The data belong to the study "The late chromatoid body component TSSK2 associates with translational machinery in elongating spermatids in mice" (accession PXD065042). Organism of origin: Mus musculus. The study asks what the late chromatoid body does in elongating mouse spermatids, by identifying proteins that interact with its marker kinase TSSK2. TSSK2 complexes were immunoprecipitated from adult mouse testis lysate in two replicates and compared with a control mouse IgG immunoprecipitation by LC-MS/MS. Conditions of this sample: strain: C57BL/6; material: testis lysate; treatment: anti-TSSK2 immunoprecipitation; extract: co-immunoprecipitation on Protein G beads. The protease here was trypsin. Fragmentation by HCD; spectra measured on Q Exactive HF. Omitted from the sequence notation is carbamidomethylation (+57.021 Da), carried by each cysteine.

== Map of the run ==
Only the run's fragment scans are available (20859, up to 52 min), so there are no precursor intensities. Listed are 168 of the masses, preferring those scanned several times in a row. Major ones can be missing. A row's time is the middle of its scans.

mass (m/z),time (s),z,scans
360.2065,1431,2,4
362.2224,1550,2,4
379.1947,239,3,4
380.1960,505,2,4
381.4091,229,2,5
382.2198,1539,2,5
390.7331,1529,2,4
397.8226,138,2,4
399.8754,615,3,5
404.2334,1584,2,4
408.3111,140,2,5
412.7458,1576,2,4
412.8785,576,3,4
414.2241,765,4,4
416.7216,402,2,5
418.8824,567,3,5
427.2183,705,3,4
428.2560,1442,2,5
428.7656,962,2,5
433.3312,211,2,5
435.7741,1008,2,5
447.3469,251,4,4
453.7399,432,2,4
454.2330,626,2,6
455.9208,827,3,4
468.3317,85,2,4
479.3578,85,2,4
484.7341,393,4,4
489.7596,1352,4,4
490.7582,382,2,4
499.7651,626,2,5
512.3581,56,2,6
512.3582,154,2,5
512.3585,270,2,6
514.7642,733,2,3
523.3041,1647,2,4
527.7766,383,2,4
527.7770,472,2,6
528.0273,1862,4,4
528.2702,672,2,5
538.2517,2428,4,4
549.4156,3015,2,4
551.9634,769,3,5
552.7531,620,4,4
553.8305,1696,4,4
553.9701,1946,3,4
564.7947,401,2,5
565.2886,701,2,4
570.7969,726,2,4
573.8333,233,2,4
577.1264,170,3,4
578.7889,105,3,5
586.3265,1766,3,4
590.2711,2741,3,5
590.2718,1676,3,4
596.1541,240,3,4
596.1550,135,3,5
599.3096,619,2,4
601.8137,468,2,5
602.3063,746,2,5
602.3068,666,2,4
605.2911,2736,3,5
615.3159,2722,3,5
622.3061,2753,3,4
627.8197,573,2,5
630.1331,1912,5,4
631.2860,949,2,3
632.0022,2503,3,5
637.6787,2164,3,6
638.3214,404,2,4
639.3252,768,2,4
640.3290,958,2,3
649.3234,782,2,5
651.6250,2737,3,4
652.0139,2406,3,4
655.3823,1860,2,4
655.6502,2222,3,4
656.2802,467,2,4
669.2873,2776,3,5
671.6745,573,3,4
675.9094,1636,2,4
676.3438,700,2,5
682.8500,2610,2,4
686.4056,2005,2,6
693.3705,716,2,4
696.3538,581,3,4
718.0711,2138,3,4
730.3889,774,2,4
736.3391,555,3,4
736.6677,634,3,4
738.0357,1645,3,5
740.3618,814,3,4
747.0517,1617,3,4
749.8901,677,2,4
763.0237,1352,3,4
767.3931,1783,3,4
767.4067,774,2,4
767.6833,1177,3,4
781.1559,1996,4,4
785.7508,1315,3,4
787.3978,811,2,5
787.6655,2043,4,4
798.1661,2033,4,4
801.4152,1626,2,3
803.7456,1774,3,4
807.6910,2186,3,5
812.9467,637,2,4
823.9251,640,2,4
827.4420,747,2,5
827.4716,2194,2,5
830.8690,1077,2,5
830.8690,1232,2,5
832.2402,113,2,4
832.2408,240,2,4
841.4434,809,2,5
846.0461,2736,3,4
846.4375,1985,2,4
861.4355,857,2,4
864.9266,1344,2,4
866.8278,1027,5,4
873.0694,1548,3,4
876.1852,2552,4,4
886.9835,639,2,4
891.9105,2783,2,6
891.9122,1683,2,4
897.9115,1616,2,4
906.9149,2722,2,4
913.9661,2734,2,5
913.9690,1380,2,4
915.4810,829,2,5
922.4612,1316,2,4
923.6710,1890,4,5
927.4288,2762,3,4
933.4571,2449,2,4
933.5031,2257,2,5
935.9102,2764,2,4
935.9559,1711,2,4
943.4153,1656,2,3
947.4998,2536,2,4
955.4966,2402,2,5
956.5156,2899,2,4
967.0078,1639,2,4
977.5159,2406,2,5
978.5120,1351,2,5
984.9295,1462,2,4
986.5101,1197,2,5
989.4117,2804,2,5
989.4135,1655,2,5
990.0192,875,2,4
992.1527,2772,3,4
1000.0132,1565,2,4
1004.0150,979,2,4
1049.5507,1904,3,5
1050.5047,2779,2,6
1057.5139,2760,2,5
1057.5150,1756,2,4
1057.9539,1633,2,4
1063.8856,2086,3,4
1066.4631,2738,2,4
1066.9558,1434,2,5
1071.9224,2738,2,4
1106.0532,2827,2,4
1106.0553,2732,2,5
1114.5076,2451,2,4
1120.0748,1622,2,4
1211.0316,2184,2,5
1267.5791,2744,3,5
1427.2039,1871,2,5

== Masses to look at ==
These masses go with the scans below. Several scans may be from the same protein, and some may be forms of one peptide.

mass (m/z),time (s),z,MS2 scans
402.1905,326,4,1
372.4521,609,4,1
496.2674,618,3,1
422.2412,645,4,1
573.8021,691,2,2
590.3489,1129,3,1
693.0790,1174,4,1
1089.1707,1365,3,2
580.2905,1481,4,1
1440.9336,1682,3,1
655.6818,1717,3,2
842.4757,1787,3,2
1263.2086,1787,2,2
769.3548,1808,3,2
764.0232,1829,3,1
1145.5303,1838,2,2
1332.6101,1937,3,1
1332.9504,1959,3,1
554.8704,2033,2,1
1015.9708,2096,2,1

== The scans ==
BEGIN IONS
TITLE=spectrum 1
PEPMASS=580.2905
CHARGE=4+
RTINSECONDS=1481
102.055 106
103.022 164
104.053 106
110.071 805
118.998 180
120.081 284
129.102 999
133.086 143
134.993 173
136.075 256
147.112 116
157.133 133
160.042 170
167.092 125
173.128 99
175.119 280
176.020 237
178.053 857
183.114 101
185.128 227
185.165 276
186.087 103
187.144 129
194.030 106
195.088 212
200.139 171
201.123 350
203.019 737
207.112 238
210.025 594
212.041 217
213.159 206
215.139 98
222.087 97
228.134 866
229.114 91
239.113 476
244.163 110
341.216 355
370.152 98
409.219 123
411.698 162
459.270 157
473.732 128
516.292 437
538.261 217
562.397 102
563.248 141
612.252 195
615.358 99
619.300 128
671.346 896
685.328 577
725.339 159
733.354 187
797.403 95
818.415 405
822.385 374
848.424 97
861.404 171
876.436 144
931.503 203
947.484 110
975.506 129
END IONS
First choice: THMQNIKDITSNIHFEAYR [99%]
Protein: Septin-9 (Septin9, Q80UG5)
What each peak is: 175.119 -> y1; 409.219 -> y3; 538.261 -> y4; 685.328 -> y5; 822.385 -> y6; 411.698 -> y6²⁺; 619.300 -> y10²⁺; 733.354 -> y12²⁺; 797.403 -> y13²⁺; 239.113 -> b2; 370.152 -> b3; 612.252 -> b5; 725.339 -> b6; 102.055 -> immonium E; 104.053 -> immonium M; 110.071 -> immonium H; 120.081 -> immonium F; 136.075 -> immonium Y

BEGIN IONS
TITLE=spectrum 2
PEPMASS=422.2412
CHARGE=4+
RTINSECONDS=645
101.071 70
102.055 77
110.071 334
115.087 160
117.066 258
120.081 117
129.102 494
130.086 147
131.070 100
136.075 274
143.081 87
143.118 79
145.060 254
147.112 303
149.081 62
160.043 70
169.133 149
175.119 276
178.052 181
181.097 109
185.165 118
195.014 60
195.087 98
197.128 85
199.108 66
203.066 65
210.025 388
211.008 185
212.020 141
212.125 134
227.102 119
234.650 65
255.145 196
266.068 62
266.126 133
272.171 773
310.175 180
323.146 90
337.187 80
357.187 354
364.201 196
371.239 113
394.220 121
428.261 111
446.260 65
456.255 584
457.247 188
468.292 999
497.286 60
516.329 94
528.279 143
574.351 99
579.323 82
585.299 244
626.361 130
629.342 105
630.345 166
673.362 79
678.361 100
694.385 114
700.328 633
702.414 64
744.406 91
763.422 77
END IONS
First choice: RAEVLGHKTPEPVPR [99%]
Protein: Septin-9 (Septin9, Q80UG5)
What each peak is: 175.119 -> y1; 272.171 -> y2; 371.239 -> y3; 468.292 -> y4; 234.650 -> y4²⁺; 694.385 -> y6; 357.187 -> b3; 456.255 -> b4; 626.361 -> b6; 763.422 -> b7; 255.145 -> b7³⁺; 446.260 -> b8²⁺; 579.323 -> y5-H2O; 428.261 -> a4; 102.055 -> immonium E; 110.071 -> immonium H

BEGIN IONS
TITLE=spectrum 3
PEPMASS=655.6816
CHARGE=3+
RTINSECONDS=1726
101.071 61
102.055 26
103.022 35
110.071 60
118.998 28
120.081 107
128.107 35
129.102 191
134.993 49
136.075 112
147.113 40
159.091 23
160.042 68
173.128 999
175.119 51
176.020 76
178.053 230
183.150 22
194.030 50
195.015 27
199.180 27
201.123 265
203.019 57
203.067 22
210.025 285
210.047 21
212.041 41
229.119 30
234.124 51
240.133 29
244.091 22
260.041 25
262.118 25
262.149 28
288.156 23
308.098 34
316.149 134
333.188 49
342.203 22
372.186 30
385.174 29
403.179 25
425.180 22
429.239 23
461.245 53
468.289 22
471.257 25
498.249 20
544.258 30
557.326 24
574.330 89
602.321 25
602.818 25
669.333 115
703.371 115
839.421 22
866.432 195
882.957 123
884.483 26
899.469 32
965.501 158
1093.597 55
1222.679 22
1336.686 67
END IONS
First choice: TVSDLIDQKVYELQASR [99%]
Protein: Eukaryotic translation initiation factor 3 subunit L (Eif3l, Q8QZY1)
What each peak is: 175.119 -> y1; 262.149 -> y2; 333.188 -> y3; 461.245 -> y4; 574.330 -> y5; 703.371 -> y6; 866.432 -> y7; 965.501 -> y8; 1093.597 -> y9; 1336.686 -> y11; 882.957 -> y15²⁺; 201.123 -> b2; 288.156 -> b3; 403.179 -> b4; 602.321 -> y10-H2O²⁺; 602.818 -> y10-NH3²⁺; 385.174 -> b4-H2O; 498.249 -> b5-H2O; 173.128 -> a2; 203.067 -> int. SD; 229.119 -> int. DL; 244.091 -> int. DQ; 316.149 -> int. SDL; 342.203 -> int. DLI; 372.186 -> int. DQK; 471.257 -> int. DQKV; 101.071 -> immonium Q; 102.055 -> immonium E; 136.075 -> immonium Y

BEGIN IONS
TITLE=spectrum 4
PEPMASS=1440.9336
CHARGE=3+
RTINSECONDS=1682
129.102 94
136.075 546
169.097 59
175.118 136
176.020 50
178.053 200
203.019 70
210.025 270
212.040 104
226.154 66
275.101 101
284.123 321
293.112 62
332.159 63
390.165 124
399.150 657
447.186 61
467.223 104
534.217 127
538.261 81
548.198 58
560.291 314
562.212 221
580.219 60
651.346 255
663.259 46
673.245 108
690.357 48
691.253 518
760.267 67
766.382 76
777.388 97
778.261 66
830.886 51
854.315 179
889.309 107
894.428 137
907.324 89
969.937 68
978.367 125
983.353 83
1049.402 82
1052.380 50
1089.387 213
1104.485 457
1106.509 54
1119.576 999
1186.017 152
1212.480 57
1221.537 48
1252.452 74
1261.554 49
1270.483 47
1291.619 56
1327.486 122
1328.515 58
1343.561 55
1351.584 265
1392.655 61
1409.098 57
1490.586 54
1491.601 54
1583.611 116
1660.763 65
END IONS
First choice: [+42.0106]-SYPADDYESEAAYDPYAYPGDYDMHTGDPKQDLAYER [99%]
Protein: Eukaryotic translation initiation factor 3 subunit L (Eif3l, Q8QZY1)
What each peak is: 175.118 -> y1; 467.223 -> y3; 538.261 -> y4; 651.346 -> y5; 766.382 -> y6; 894.428 -> y7; 1119.576 -> y9; 560.291 -> y9²⁺; 1291.619 -> y11; 1392.655 -> y12; 1660.763 -> y14; 830.886 -> y14²⁺; 969.937 -> y16²⁺; 1104.485 -> y19²⁺; 1186.017 -> y20²⁺; 1221.537 -> y21²⁺; 1351.584 -> y23²⁺; 1409.098 -> y24²⁺; 1343.561 -> y35³⁺; 293.112 -> b2; 390.165 -> b3; 691.253 -> b6; 854.315 -> b7; 983.353 -> b8; 1270.483 -> b11; 275.101 -> b2-H2O; 673.245 -> b6-H2O; 1052.380 -> b9-H2O; 1252.452 -> b11-H2O; 663.259 -> a6; 169.097 -> int. PA; 226.154 -> int. PK; 284.123 -> int. PAD; 332.159 -> int. YPA; 399.150 -> int. PADD; 447.186 -> int. YPAD; 548.198 -> int. PGDYD; 562.212 -> int. PADDY; 136.075 -> immonium Y

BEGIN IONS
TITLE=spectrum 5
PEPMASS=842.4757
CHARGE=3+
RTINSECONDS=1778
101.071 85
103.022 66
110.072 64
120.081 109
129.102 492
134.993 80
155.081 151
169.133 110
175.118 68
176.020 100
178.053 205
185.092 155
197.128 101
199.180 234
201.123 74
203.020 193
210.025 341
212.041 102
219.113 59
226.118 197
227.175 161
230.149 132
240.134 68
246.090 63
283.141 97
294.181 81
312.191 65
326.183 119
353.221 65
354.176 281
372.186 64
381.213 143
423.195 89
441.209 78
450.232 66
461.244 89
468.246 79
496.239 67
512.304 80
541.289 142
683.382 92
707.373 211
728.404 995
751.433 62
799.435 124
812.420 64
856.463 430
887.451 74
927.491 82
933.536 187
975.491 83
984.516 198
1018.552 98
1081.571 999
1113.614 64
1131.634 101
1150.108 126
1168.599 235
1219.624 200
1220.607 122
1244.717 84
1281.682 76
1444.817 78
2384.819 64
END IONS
First choice: ILPSPVSPAAPTLLSPGAGAPGLGQTR [99%]
Protein: Testis-specific serine kinase substrate (Tsks, A0A140LIA8)
What each peak is: 175.118 -> y1; 461.244 -> y4; 728.404 -> y7; 799.435 -> y8; 856.463 -> y9; 927.491 -> y10; 984.516 -> y11; 1081.571 -> y12; 541.289 -> y12²⁺; 1168.599 -> y13; 1281.682 -> y14; 1150.108 -> y25²⁺; 227.175 -> b2; 933.536 -> b10; 1131.634 -> b12; 1244.717 -> b13; 1444.817 -> b15; 1113.614 -> b12-H2O; 199.180 -> a2; 155.081 -> int. PG; 169.133 -> int. PV-CO; 185.092 -> int. PS; 197.128 -> int. PV; 201.123 -> int. LS; 226.118 -> int. PGA; 240.134 -> int. PAA; 283.141 -> int. PGAG; 294.181 -> int. PTL-H2O; 312.191 -> int. PTL; 354.176 -> int. PGAGA; 381.213 -> int. PSPV; 468.246 -> int. PSPVS; 512.304 -> int. PTLLS; 101.071 -> immonium Q

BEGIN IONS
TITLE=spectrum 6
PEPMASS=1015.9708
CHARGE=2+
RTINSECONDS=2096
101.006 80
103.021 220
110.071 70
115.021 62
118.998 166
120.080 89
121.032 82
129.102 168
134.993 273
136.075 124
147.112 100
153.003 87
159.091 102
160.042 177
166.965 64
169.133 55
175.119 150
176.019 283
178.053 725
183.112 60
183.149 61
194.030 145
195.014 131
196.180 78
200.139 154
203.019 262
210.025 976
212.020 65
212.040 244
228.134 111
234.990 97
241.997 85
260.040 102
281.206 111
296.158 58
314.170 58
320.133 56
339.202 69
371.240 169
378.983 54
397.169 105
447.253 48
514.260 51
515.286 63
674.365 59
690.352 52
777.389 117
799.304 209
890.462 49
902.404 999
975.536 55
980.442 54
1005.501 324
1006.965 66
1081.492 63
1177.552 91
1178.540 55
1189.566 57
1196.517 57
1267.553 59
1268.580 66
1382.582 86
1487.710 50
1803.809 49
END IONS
First choice: QVPPSDTEGDPLMNMLMR [60%]
Protein: Neuron navigator 2 (Nav2, V9GXT3), if the peptide is right
What each peak is: 175.119 -> y1; 1005.501 -> y8; 1177.552 -> y10; 1803.809 -> y16; 902.404 -> y16²⁺; 228.134 -> b2; 200.139 -> a2; 1006.965 -> precursor-H2O²⁺; 397.169 -> int. PPSD

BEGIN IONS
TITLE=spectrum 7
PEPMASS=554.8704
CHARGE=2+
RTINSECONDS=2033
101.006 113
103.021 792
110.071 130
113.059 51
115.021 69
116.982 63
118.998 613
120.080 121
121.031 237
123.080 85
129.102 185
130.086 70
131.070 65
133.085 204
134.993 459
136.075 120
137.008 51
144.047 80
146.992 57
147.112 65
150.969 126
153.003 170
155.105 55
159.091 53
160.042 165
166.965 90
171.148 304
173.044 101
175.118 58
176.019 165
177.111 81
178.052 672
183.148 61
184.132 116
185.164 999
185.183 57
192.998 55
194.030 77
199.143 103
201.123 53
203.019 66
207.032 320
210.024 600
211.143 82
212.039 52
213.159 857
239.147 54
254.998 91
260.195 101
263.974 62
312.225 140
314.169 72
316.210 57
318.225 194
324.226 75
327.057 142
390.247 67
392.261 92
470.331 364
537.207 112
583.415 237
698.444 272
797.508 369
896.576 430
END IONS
First choice: VLVVDLPILK [99%]
Protein: Dynein, axonemal, heavy chain 10 (Dnah10, D3YYQ8)
What each peak is: 147.112 -> y1; 260.195 -> y2; 470.331 -> y4; 583.415 -> y5; 698.444 -> y6; 797.508 -> y7; 896.576 -> y8; 213.159 -> b2; 312.225 -> b3; 129.102 -> y1-H2O; 130.086 -> y1-NH3; 185.164 -> a2; 314.169 -> int. VVD; 324.226 -> int. LPI

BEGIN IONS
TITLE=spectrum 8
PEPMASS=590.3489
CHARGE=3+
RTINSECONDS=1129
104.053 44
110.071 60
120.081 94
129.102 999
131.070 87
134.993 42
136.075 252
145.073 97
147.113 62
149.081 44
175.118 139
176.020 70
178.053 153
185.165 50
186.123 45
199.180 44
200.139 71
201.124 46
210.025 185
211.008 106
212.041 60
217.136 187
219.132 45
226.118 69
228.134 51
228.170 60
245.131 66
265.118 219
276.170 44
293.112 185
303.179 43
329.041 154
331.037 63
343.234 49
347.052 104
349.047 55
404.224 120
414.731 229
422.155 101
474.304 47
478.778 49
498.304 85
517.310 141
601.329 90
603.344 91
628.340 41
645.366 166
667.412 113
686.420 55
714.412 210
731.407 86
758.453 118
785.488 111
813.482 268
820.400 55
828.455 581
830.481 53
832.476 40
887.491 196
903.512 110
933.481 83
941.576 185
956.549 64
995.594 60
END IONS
First choice: RTEITIVKPQESVLR [99%]
Protein: Septin-9 (Septin9, Q80UG5)
What each peak is: 175.118 -> y1; 474.304 -> y4; 603.344 -> y5; 731.407 -> y6; 828.455 -> y7; 414.731 -> y7²⁺; 956.549 -> y8; 478.778 -> y8²⁺; 601.329 -> b5; 714.412 -> b6; 813.482 -> b7; 941.576 -> b8; 686.420 -> a6; 785.488 -> a7

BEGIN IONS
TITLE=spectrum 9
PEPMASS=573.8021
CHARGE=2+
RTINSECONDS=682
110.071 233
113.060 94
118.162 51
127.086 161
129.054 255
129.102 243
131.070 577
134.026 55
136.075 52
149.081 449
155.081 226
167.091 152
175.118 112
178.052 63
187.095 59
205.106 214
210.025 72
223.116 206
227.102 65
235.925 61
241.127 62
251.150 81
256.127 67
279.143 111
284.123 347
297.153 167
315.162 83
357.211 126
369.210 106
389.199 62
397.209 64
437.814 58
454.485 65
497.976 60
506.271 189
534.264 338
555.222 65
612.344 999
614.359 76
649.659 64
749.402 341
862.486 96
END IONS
First choice: GPELHPSVGPR picked at isotope +1 [90%]
Protein: Testis-specific serine kinase substrate (Tsks, A0A140LIA8)
What each peak is: 175.118 -> y1; 612.344 -> y6; 749.402 -> y7; 862.486 -> y8; 155.081 -> b2; 284.123 -> b3; 397.209 -> b4; 534.264 -> b5; 127.086 -> a2; 256.127 -> a3; 369.210 -> a4; 506.271 -> a5; 227.102 -> int. PE; 251.150 -> int. LH; 110.071 -> immonium H

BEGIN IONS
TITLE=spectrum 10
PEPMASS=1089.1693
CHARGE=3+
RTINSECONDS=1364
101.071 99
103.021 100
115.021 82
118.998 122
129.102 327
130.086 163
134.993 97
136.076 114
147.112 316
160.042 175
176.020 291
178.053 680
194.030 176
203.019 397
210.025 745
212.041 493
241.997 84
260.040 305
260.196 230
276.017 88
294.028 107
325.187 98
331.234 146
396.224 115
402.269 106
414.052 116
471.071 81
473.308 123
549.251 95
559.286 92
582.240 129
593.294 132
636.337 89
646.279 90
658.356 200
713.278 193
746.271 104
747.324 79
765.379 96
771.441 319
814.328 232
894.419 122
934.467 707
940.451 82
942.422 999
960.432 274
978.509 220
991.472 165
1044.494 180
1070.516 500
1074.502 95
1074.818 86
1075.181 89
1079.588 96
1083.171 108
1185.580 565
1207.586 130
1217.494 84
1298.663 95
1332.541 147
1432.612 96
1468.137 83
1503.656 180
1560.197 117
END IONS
First choice: SSGREETPVTPFEESTEEEREQEEAAALK [90%]
Protein: Sperm surface protein Sp17 (Spa17, Q62252)
What each peak is: 147.112 -> y1; 260.196 -> y2; 331.234 -> y3; 402.269 -> y4; 473.308 -> y5; 646.279 -> b6; 747.324 -> b7; 1044.494 -> b10; 1432.612 -> b25²⁺; 1468.137 -> b26²⁺; 1503.656 -> b27²⁺; 1560.197 -> b28²⁺; 129.102 -> y1-H2O; 130.086 -> y1-NH3; 1083.171 -> precursor-H2O³⁺; 101.071 -> immonium Q

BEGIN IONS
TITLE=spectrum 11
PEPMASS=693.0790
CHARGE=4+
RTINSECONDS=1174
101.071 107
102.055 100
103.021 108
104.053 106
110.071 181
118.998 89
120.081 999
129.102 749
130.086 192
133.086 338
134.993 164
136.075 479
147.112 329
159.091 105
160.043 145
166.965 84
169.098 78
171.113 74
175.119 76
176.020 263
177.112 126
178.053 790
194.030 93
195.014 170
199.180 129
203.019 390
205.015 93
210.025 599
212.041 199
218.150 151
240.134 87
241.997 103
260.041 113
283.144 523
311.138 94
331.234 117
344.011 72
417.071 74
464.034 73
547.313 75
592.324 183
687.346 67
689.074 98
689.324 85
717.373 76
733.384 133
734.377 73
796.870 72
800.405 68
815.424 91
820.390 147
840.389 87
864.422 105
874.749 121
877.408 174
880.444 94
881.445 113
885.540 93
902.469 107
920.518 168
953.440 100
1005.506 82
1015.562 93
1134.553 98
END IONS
First choice: FYNNHAFKEQEQVEKCEQELAK [90%]
Protein: Sperm surface protein Sp17 (Spa17, Q62252)
What each peak is: 147.112 -> y1; 218.150 -> y2; 331.234 -> y3; 717.373 -> y6; 877.408 -> y7; 1005.506 -> y8; 1134.553 -> y9; 820.390 -> y20³⁺; 874.749 -> y21³⁺; 311.138 -> b2; 129.102 -> y1-H2O; 130.086 -> y1-NH3; 283.144 -> a2; 101.071 -> immonium Q; 102.055 -> immonium E; 110.071 -> immonium H; 120.081 -> immonium F; 136.075 -> immonium Y

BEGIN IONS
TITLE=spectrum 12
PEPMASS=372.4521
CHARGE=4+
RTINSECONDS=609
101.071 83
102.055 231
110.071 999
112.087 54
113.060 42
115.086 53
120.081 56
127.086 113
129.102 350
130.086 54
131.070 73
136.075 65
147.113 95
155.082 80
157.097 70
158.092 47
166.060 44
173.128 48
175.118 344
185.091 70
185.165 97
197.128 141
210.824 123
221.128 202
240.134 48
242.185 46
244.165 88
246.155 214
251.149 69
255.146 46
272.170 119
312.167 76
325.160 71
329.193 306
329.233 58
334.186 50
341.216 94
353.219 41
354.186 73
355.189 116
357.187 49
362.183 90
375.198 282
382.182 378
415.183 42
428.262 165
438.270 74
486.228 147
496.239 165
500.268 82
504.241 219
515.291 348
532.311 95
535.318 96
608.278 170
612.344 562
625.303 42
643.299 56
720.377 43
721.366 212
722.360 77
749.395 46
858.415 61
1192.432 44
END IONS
First choice: QGRGPELHPSVGPR [99%]
Protein: Testis-specific serine kinase substrate (Tsks, A0A140LIA8)
What each peak is: 175.118 -> y1; 272.170 -> y2; 329.193 -> y3; 428.262 -> y4; 515.291 -> y5; 612.344 -> y6; 625.303 -> b6; 255.146 -> y2-NH3; 312.167 -> y3-NH3; 325.160 -> b3-NH3; 382.182 -> b4-NH3; 608.278 -> b6-NH3; 720.377 -> b7-H2O; 721.366 -> b7-NH3; 858.415 -> b8-NH3; 101.071 -> a1; 158.092 -> a2; 127.086 -> int. GP-CO; 129.102 -> int. VG-CO; 155.082 -> int. GP; 157.097 -> int. VG; 185.091 -> int. PS; 251.149 -> int. LH; 102.055 -> immonium E; 110.071 -> immonium H; 112.087 -> immonium R-NH3

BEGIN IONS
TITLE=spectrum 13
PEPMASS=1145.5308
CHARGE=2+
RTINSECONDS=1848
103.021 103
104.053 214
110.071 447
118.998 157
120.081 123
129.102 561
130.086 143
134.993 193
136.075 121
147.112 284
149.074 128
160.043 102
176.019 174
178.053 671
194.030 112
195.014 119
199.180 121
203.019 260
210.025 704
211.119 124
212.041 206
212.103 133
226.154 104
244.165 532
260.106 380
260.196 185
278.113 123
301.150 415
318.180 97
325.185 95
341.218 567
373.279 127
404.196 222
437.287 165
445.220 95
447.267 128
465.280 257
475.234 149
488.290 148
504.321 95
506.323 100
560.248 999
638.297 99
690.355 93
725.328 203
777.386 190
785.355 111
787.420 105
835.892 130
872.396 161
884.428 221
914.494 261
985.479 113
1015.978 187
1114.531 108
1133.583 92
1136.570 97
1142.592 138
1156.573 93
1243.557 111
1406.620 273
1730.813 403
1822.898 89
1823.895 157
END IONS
First choice: MQKGDPQVYEELFSYACPK [99%]
Protein: Eukaryotic translation initiation factor 3 subunit L (Eif3l, Q8QZY1)
What each peak is: 147.112 -> y1; 244.165 -> y2; 404.196 -> y3; 475.234 -> y4; 638.297 -> y5; 725.328 -> y6; 872.396 -> y7; 985.479 -> y8; 1114.531 -> y9; 1243.557 -> y10; 1406.620 -> y11; 1730.813 -> y14; 1015.978 -> y17²⁺; 260.106 -> b2; 445.220 -> b4; 560.248 -> b5; 785.355 -> b7; 884.428 -> b8; 129.102 -> y1-H2O; 130.086 -> y1-NH3; 226.154 -> y2-H2O; 301.150 -> int. KGD; 325.185 -> int. PQV; 104.053 -> immonium M; 120.081 -> immonium F; 136.075 -> immonium Y

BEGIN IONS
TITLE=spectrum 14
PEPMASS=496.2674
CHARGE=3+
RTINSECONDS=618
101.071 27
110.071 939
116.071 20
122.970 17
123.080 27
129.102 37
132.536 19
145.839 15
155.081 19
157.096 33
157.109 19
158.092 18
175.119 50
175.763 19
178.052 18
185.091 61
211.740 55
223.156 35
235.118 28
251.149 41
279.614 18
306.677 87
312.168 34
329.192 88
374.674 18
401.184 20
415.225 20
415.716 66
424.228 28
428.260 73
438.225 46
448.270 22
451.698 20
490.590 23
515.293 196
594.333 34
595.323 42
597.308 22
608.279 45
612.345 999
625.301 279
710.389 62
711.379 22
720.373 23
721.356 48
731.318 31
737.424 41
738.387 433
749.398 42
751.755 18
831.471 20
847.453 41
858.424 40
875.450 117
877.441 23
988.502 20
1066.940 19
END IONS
The same neutral mass as scan 12, in a different charge state and at about the same time. Recurring here: scan 12's b6, y1, y3, y4, y5 and y6.
First choice: QGRGPELHPSVGPR [99%]
Protein: Testis-specific serine kinase substrate (Tsks, A0A140LIA8)
What each peak is: 175.119 -> y1; 329.192 -> y3; 428.260 -> y4; 515.293 -> y5; 612.345 -> y6; 306.677 -> y6²⁺; 749.398 -> y7; 625.301 -> b6; 738.387 -> b7; 875.450 -> b8; 438.225 -> b8²⁺; 157.109 -> y1-H2O; 312.168 -> y3-NH3; 594.333 -> y6-H2O; 595.323 -> y6-NH3; 608.279 -> b6-NH3; 720.373 -> b7-H2O; 721.356 -> b7-NH3; 858.424 -> b8-NH3; 101.071 -> a1; 158.092 -> a2; 597.308 -> a6; 710.389 -> a7; 847.453 -> a8; 490.590 -> precursor-NH3³⁺; 129.102 -> int. VG-CO; 155.081 -> int. GP; 157.096 -> int. VG; 185.091 -> int. PS; 223.156 -> int. LH-CO; 235.118 -> int. HP; 251.149 -> int. LH; 110.071 -> immonium H

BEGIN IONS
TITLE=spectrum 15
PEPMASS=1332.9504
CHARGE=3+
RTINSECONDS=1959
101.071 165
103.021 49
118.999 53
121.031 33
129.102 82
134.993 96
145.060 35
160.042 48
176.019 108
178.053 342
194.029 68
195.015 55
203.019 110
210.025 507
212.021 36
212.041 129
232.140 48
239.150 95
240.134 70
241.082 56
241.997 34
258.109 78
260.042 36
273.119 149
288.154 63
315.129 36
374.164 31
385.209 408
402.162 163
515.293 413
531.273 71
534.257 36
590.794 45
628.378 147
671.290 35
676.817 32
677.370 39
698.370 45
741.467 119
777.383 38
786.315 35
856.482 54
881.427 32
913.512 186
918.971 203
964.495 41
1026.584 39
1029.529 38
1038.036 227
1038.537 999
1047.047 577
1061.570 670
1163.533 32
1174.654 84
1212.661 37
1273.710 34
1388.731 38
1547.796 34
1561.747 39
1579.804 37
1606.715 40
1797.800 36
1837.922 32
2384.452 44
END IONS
First choice: SGQEPTADGQDEAGGEGGHFGLYAFEDVLPPRPTQPPAT picked at isotope +1 [90%]
Protein: Testis-specific serine kinase substrate (Tsks, A0A140LIA8)
What each peak is: 288.154 -> y3; 385.209 -> y4; 1061.570 -> y10; 1174.654 -> y11; 1273.710 -> y12; 1388.731 -> y13; 145.060 -> b2; 273.119 -> b3; 402.162 -> b4; 671.290 -> b7; 786.315 -> b8; 1797.800 -> b35-NH3²⁺; 374.164 -> a4; 258.109 -> int. EAG; 315.129 -> int. GQE; 677.370 -> int. PPRPTQ; 101.071 -> immonium Q

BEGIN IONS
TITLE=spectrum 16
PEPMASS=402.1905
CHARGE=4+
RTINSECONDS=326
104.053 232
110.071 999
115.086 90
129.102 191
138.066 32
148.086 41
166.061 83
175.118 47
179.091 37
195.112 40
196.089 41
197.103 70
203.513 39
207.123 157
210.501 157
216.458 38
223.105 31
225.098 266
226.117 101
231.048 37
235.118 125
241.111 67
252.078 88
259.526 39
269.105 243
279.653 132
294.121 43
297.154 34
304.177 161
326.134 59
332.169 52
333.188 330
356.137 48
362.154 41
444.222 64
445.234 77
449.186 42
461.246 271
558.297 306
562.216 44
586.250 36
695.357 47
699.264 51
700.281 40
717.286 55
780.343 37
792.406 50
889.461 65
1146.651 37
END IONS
First choice: MHSHSHPPHPQASR [99%]
Protein: Serine/threonine-protein phosphatase 2B catalytic subunit gamma isoform (Ppp3cc, P48455)
What each peak is: 175.118 -> y1; 333.188 -> y3; 461.246 -> y4; 558.297 -> y5; 279.653 -> y5²⁺; 695.357 -> y6; 792.406 -> y7; 889.461 -> y8; 445.234 -> y8²⁺; 269.105 -> b2; 356.137 -> b3; 717.286 -> b6; 444.222 -> y4-NH3; 562.216 -> b5-H2O; 241.111 -> a2; 195.112 -> int. PP; 197.103 -> int. HS-CO; 207.123 -> int. HP-CO; 225.098 -> int. HS; 226.117 -> int. PQ; 235.118 -> int. HP; 297.154 -> int. PQA; 332.169 -> int. HPP; 362.154 -> int. HSH; 449.186 -> int. HSHS; 104.053 -> immonium M; 110.071 -> immonium H

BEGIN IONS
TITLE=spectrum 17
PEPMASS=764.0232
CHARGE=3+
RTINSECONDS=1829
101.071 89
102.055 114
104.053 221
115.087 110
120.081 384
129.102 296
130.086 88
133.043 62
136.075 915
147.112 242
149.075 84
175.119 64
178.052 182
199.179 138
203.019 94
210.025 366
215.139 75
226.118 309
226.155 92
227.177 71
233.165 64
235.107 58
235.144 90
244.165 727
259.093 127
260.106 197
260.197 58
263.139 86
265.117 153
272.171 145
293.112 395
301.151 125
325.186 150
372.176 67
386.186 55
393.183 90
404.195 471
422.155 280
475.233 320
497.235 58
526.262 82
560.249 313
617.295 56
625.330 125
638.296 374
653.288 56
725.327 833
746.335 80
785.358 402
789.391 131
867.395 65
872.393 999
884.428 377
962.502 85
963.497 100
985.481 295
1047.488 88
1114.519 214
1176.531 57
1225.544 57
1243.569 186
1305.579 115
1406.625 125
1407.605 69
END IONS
The same neutral mass as scan 13, in a different charge state and at about the same time. Recurring here: scan 13's y4, y5, y6, y7, y8, y9, y10 and y11.
First choice: MQKGDPQVYEELFSYACPK [99%]
Protein: Eukaryotic translation initiation factor 3 subunit L (Eif3l, Q8QZY1)
What each peak is: 147.112 -> y1; 244.165 -> y2; 404.195 -> y3; 475.233 -> y4; 638.296 -> y5; 725.327 -> y6; 872.393 -> y7; 985.481 -> y8; 1114.519 -> y9; 1243.569 -> y10; 1406.625 -> y11; 260.106 -> b2; 560.249 -> b5; 785.358 -> b7; 393.183 -> b7²⁺; 884.428 -> b8; 1047.488 -> b9; 1176.531 -> b10; 1305.579 -> b11; 653.288 -> b11²⁺; 129.102 -> y1-H2O; 130.086 -> y1-NH3; 226.155 -> y2-H2O; 386.186 -> y3-H2O; 1225.544 -> y10-H2O; 867.395 -> b8-NH3; 226.118 -> int. PQ; 235.107 -> int. FS; 235.144 -> int. VY-CO; 259.093 -> int. EE; 263.139 -> int. VY; 265.117 -> int. YE-CO; 293.112 -> int. YE; 301.151 -> int. KGD; 325.186 -> int. PQV; 372.176 -> int. EEL; 422.155 -> int. YEE; 617.295 -> int. PQVYE; 746.335 -> int. PQVYEE; 101.071 -> immonium Q; 102.055 -> immonium E; 104.053 -> immonium M; 120.081 -> immonium F; 133.043 -> immonium C(cam); 136.075 -> immonium Y

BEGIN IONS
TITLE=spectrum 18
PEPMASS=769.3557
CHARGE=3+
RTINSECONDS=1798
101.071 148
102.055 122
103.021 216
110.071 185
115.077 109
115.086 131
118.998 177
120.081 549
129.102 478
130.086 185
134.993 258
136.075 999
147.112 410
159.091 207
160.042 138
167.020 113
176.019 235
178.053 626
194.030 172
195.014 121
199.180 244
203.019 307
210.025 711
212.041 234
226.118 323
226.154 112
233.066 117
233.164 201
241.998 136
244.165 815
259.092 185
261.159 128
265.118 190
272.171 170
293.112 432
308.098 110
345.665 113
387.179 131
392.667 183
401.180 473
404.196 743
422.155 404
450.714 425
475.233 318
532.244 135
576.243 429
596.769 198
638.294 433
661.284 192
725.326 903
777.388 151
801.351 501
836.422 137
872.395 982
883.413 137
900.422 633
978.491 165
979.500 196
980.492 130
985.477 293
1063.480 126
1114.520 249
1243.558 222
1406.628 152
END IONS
Against scan 17, the neutral mass is about 16.00 Da heavier. Shared peaks include scan 17's y4, y5, y6, y7, y8, y9, y10 and y11. Moved by the same mass, divided by the ion's charge: scan 17's b5 to 576.243, b7 to 801.351, b7²⁺ to 401.180, b8 to 900.422, b9 to 1063.480.
First choice: M[+15.9949]QKGDPQVYEELFSYACPK [99%]
Protein: Eukaryotic translation initiation factor 3 subunit L (Eif3l, Q8QZY1)
What each peak is: 147.112 -> y1; 244.165 -> y2; 475.233 -> y4; 638.294 -> y5; 725.326 -> y6; 872.395 -> y7; 985.477 -> y8; 1114.520 -> y9; 1243.558 -> y10; 1406.628 -> y11; 404.196 -> b3; 576.243 -> b5; 801.351 -> b7; 401.180 -> b7²⁺; 900.422 -> b8; 450.714 -> b8²⁺; 1063.480 -> b9; 532.244 -> b9²⁺; 596.769 -> b10²⁺; 661.284 -> b11²⁺; 129.102 -> y1-H2O; 130.086 -> y1-NH3; 226.154 -> y2-H2O; 392.667 -> b7-NH3²⁺; 836.422 -> b8-CH4SO; 226.118 -> int. PQ; 233.164 -> int. LF-CO; 259.092 -> int. EE; 261.159 -> int. LF; 265.118 -> int. YE-CO; 293.112 -> int. YE; 422.155 -> int. YEE; 101.071 -> immonium Q; 102.055 -> immonium E; 120.081 -> immonium F; 136.075 -> immonium Y

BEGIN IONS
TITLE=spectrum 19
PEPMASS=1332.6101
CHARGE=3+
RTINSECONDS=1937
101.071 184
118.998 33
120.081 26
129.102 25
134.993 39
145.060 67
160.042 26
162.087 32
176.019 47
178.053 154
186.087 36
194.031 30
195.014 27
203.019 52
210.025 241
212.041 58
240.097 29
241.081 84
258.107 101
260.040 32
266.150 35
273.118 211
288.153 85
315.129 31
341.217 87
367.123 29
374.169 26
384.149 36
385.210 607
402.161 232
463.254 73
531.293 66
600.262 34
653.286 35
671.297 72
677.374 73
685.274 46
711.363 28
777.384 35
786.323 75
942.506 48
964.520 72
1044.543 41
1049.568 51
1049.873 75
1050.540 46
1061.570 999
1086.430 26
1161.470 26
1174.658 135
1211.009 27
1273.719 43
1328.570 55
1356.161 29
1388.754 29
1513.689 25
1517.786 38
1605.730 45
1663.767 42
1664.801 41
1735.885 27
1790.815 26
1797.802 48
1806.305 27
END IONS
First choice: SGQEPTADGQDEAGGEGGHFGLYAFEDVLPPRPTQPPAT [90%]
Protein: Testis-specific serine kinase substrate (Tsks, A0A140LIA8)
What each peak is: 288.153 -> y3; 385.210 -> y4; 711.363 -> y7; 964.520 -> y9; 1061.570 -> y10; 531.293 -> y10²⁺; 1174.658 -> y11; 1273.719 -> y12; 1388.754 -> y13; 1517.786 -> y14; 1735.885 -> y16; 1605.730 -> y31²⁺; 145.060 -> b2; 273.118 -> b3; 402.161 -> b4; 600.262 -> b6; 671.297 -> b7; 786.323 -> b8; 1086.430 -> b11; 1806.305 -> b35²⁺; 1044.543 -> y10-NH3; 384.149 -> b4-H2O; 653.286 -> b7-H2O; 1797.802 -> b35-NH3²⁺; 374.169 -> a4; 186.087 -> int. GQ; 240.097 -> int. QE-H2O; 258.107 -> int. QE; 266.150 -> int. PPA; 315.129 -> int. GQE; 677.374 -> int. PPRPTQ; 101.071 -> immonium Q; 120.081 -> immonium F

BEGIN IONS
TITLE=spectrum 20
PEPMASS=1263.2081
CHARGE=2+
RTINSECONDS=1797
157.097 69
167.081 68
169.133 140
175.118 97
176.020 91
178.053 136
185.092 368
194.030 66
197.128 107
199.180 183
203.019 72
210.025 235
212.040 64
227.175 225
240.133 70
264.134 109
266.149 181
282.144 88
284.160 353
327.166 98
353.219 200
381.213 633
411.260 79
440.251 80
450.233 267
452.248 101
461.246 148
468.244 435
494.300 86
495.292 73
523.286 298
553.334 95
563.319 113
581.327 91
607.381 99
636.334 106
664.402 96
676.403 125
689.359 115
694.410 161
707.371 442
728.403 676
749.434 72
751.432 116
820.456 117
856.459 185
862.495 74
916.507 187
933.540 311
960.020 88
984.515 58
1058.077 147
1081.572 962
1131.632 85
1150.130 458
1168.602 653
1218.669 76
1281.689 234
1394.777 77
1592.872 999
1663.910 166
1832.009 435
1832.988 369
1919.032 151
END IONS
The same neutral mass as scan 5, in a different charge state and at about the same time. The peaks in common include that scan's y4, y7, y9, y11, y12, y13, y14 and y25²⁺.
First choice: ILPSPVSPAAPTLLSPGAGAPGLGQTR [99%]
Protein: Testis-specific serine kinase substrate (Tsks, A0A140LIA8)
What each peak is: 175.118 -> y1; 461.246 -> y4; 728.403 -> y7; 856.459 -> y9; 984.515 -> y11; 1081.572 -> y12; 1168.602 -> y13; 1281.689 -> y14; 1394.777 -> y15; 1592.872 -> y17; 1663.910 -> y18; 1832.009 -> y20; 916.507 -> y20²⁺; 1919.032 -> y21; 960.020 -> y21²⁺; 1058.077 -> y23²⁺; 1150.130 -> y25²⁺; 227.175 -> b2; 411.260 -> b4; 607.381 -> b6; 694.410 -> b7; 862.495 -> b9; 933.540 -> b10; 1131.632 -> b12; 676.403 -> b7-H2O; 199.180 -> a2; 157.097 -> int. PS-CO; 167.081 -> int. PS-H2O; 169.133 -> int. PV-CO; 185.092 -> int. PS; 197.128 -> int. PV; 240.133 -> int. PAA; 264.134 -> int. PSP-H2O; 266.149 -> int. SPV-H2O; 282.144 -> int. PSP; 284.160 -> int. SPV; 327.166 -> int. SPAA; 381.213 -> int. PSPV; 452.248 -> int. PVSPA; 468.244 -> int. PSPVS; 523.286 -> int. PVSPAA

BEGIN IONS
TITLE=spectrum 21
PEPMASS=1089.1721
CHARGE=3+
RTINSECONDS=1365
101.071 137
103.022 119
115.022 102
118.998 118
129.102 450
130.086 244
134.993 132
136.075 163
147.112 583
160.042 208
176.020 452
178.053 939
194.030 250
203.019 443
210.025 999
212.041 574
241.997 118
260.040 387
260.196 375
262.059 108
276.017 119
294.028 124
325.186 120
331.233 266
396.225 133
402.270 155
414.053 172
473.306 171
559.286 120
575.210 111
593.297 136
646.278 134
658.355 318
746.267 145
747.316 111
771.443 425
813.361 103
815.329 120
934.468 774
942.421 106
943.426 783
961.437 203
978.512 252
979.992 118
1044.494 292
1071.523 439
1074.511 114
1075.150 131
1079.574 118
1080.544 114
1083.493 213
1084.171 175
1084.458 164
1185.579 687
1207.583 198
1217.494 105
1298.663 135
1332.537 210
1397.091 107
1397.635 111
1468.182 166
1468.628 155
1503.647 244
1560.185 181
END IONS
The same precursor as scan 10 and at about the same time. The peaks in common include scan 10's b10, b27²⁺, b28²⁺, y1, y2, y3, y4 and y5.
First choice: SSGREETPVTPFEESTEEEREQEEAAALK [90%]
Protein: Sperm surface protein Sp17 (Spa17, Q62252)
What each peak is: 147.112 -> y1; 260.196 -> y2; 331.233 -> y3; 402.270 -> y4; 473.306 -> y5; 646.278 -> b6; 747.316 -> b7; 1044.494 -> b10; 1397.091 -> b24²⁺; 1503.647 -> b27²⁺; 1560.185 -> b28²⁺; 129.102 -> y1-H2O; 130.086 -> y1-NH3; 1083.493 -> precursor-NH3³⁺; 101.071 -> immonium Q

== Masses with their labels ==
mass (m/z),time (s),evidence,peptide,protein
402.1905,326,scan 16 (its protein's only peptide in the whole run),MHSHSHPPHPQASR,Ppp3cc (rests on one peptide)
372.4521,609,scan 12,QGRGPELHPSVGPR,Tsks
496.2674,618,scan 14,QGRGPELHPSVGPR,Tsks
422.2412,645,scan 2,RAEVLGHKTPEPVPR,Septin9
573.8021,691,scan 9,GPELHPSVGPR picked at isotope +1,Tsks
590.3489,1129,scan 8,RTEITIVKPQESVLR,Septin9
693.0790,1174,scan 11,FYNNHAFKEQEQVEKCEQELAK,Spa17
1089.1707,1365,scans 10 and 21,SSGREETPVTPFEESTEEEREQEEAAALK,Spa17
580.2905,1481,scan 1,THMQNIKDITSNIHFEAYR,Septin9
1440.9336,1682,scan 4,[+42.0106]-SYPADDYESEAAYDPYAYPGDYDMHTGDPKQDLAYER,Eif3l
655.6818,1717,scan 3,TVSDLIDQKVYELQASR,Eif3l
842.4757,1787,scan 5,ILPSPVSPAAPTLLSPGAGAPGLGQTR,Tsks
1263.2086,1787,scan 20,ILPSPVSPAAPTLLSPGAGAPGLGQTR,Tsks
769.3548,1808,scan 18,M[+15.9949]QKGDPQVYEELFSYACPK,Eif3l
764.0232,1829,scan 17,MQKGDPQVYEELFSYACPK,Eif3l
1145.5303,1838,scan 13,MQKGDPQVYEELFSYACPK,Eif3l
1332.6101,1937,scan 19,SGQEPTADGQDEAGGEGGHFGLYAFEDVLPPRPTQPPAT,Tsks
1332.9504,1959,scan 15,SGQEPTADGQDEAGGEGGHFGLYAFEDVLPPRPTQPPAT picked at isotope +1,Tsks
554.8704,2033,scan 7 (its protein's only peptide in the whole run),VLVVDLPILK,Dnah10 (rests on one peptide)
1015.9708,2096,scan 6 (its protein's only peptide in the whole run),QVPPSDTEGDPLMNMLMR (uncertain),"Nav2, if the peptide is right (rests on one peptide)"

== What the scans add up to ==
- Scans 1, 2 and 8: 3 peptides of Septin-9 (Septin9, Q80UG5). These scans cover residues 135-164 and 541-559 of its 583 residues.
- Scans 3, 4, 13, 17 and 18: 3 peptides of Eukaryotic translation initiation factor 3 subunit L (Eif3l, Q8QZY1). These scans cover residues 2-38, 62-78 and 401-419 of its 564 residues.
- Scans 5, 9, 12, 14, 15, 19 and 20: 4 peptides of Testis-specific serine kinase substrate (Tsks, A0A140LIA8). These scans cover residues 103-143 and 147-185 of its 185 residues.
- Scans 10, 11 and 21: 2 peptides of Sperm surface protein Sp17 (Spa17, Q62252). These scans cover residues 68-118 of its 149 residues.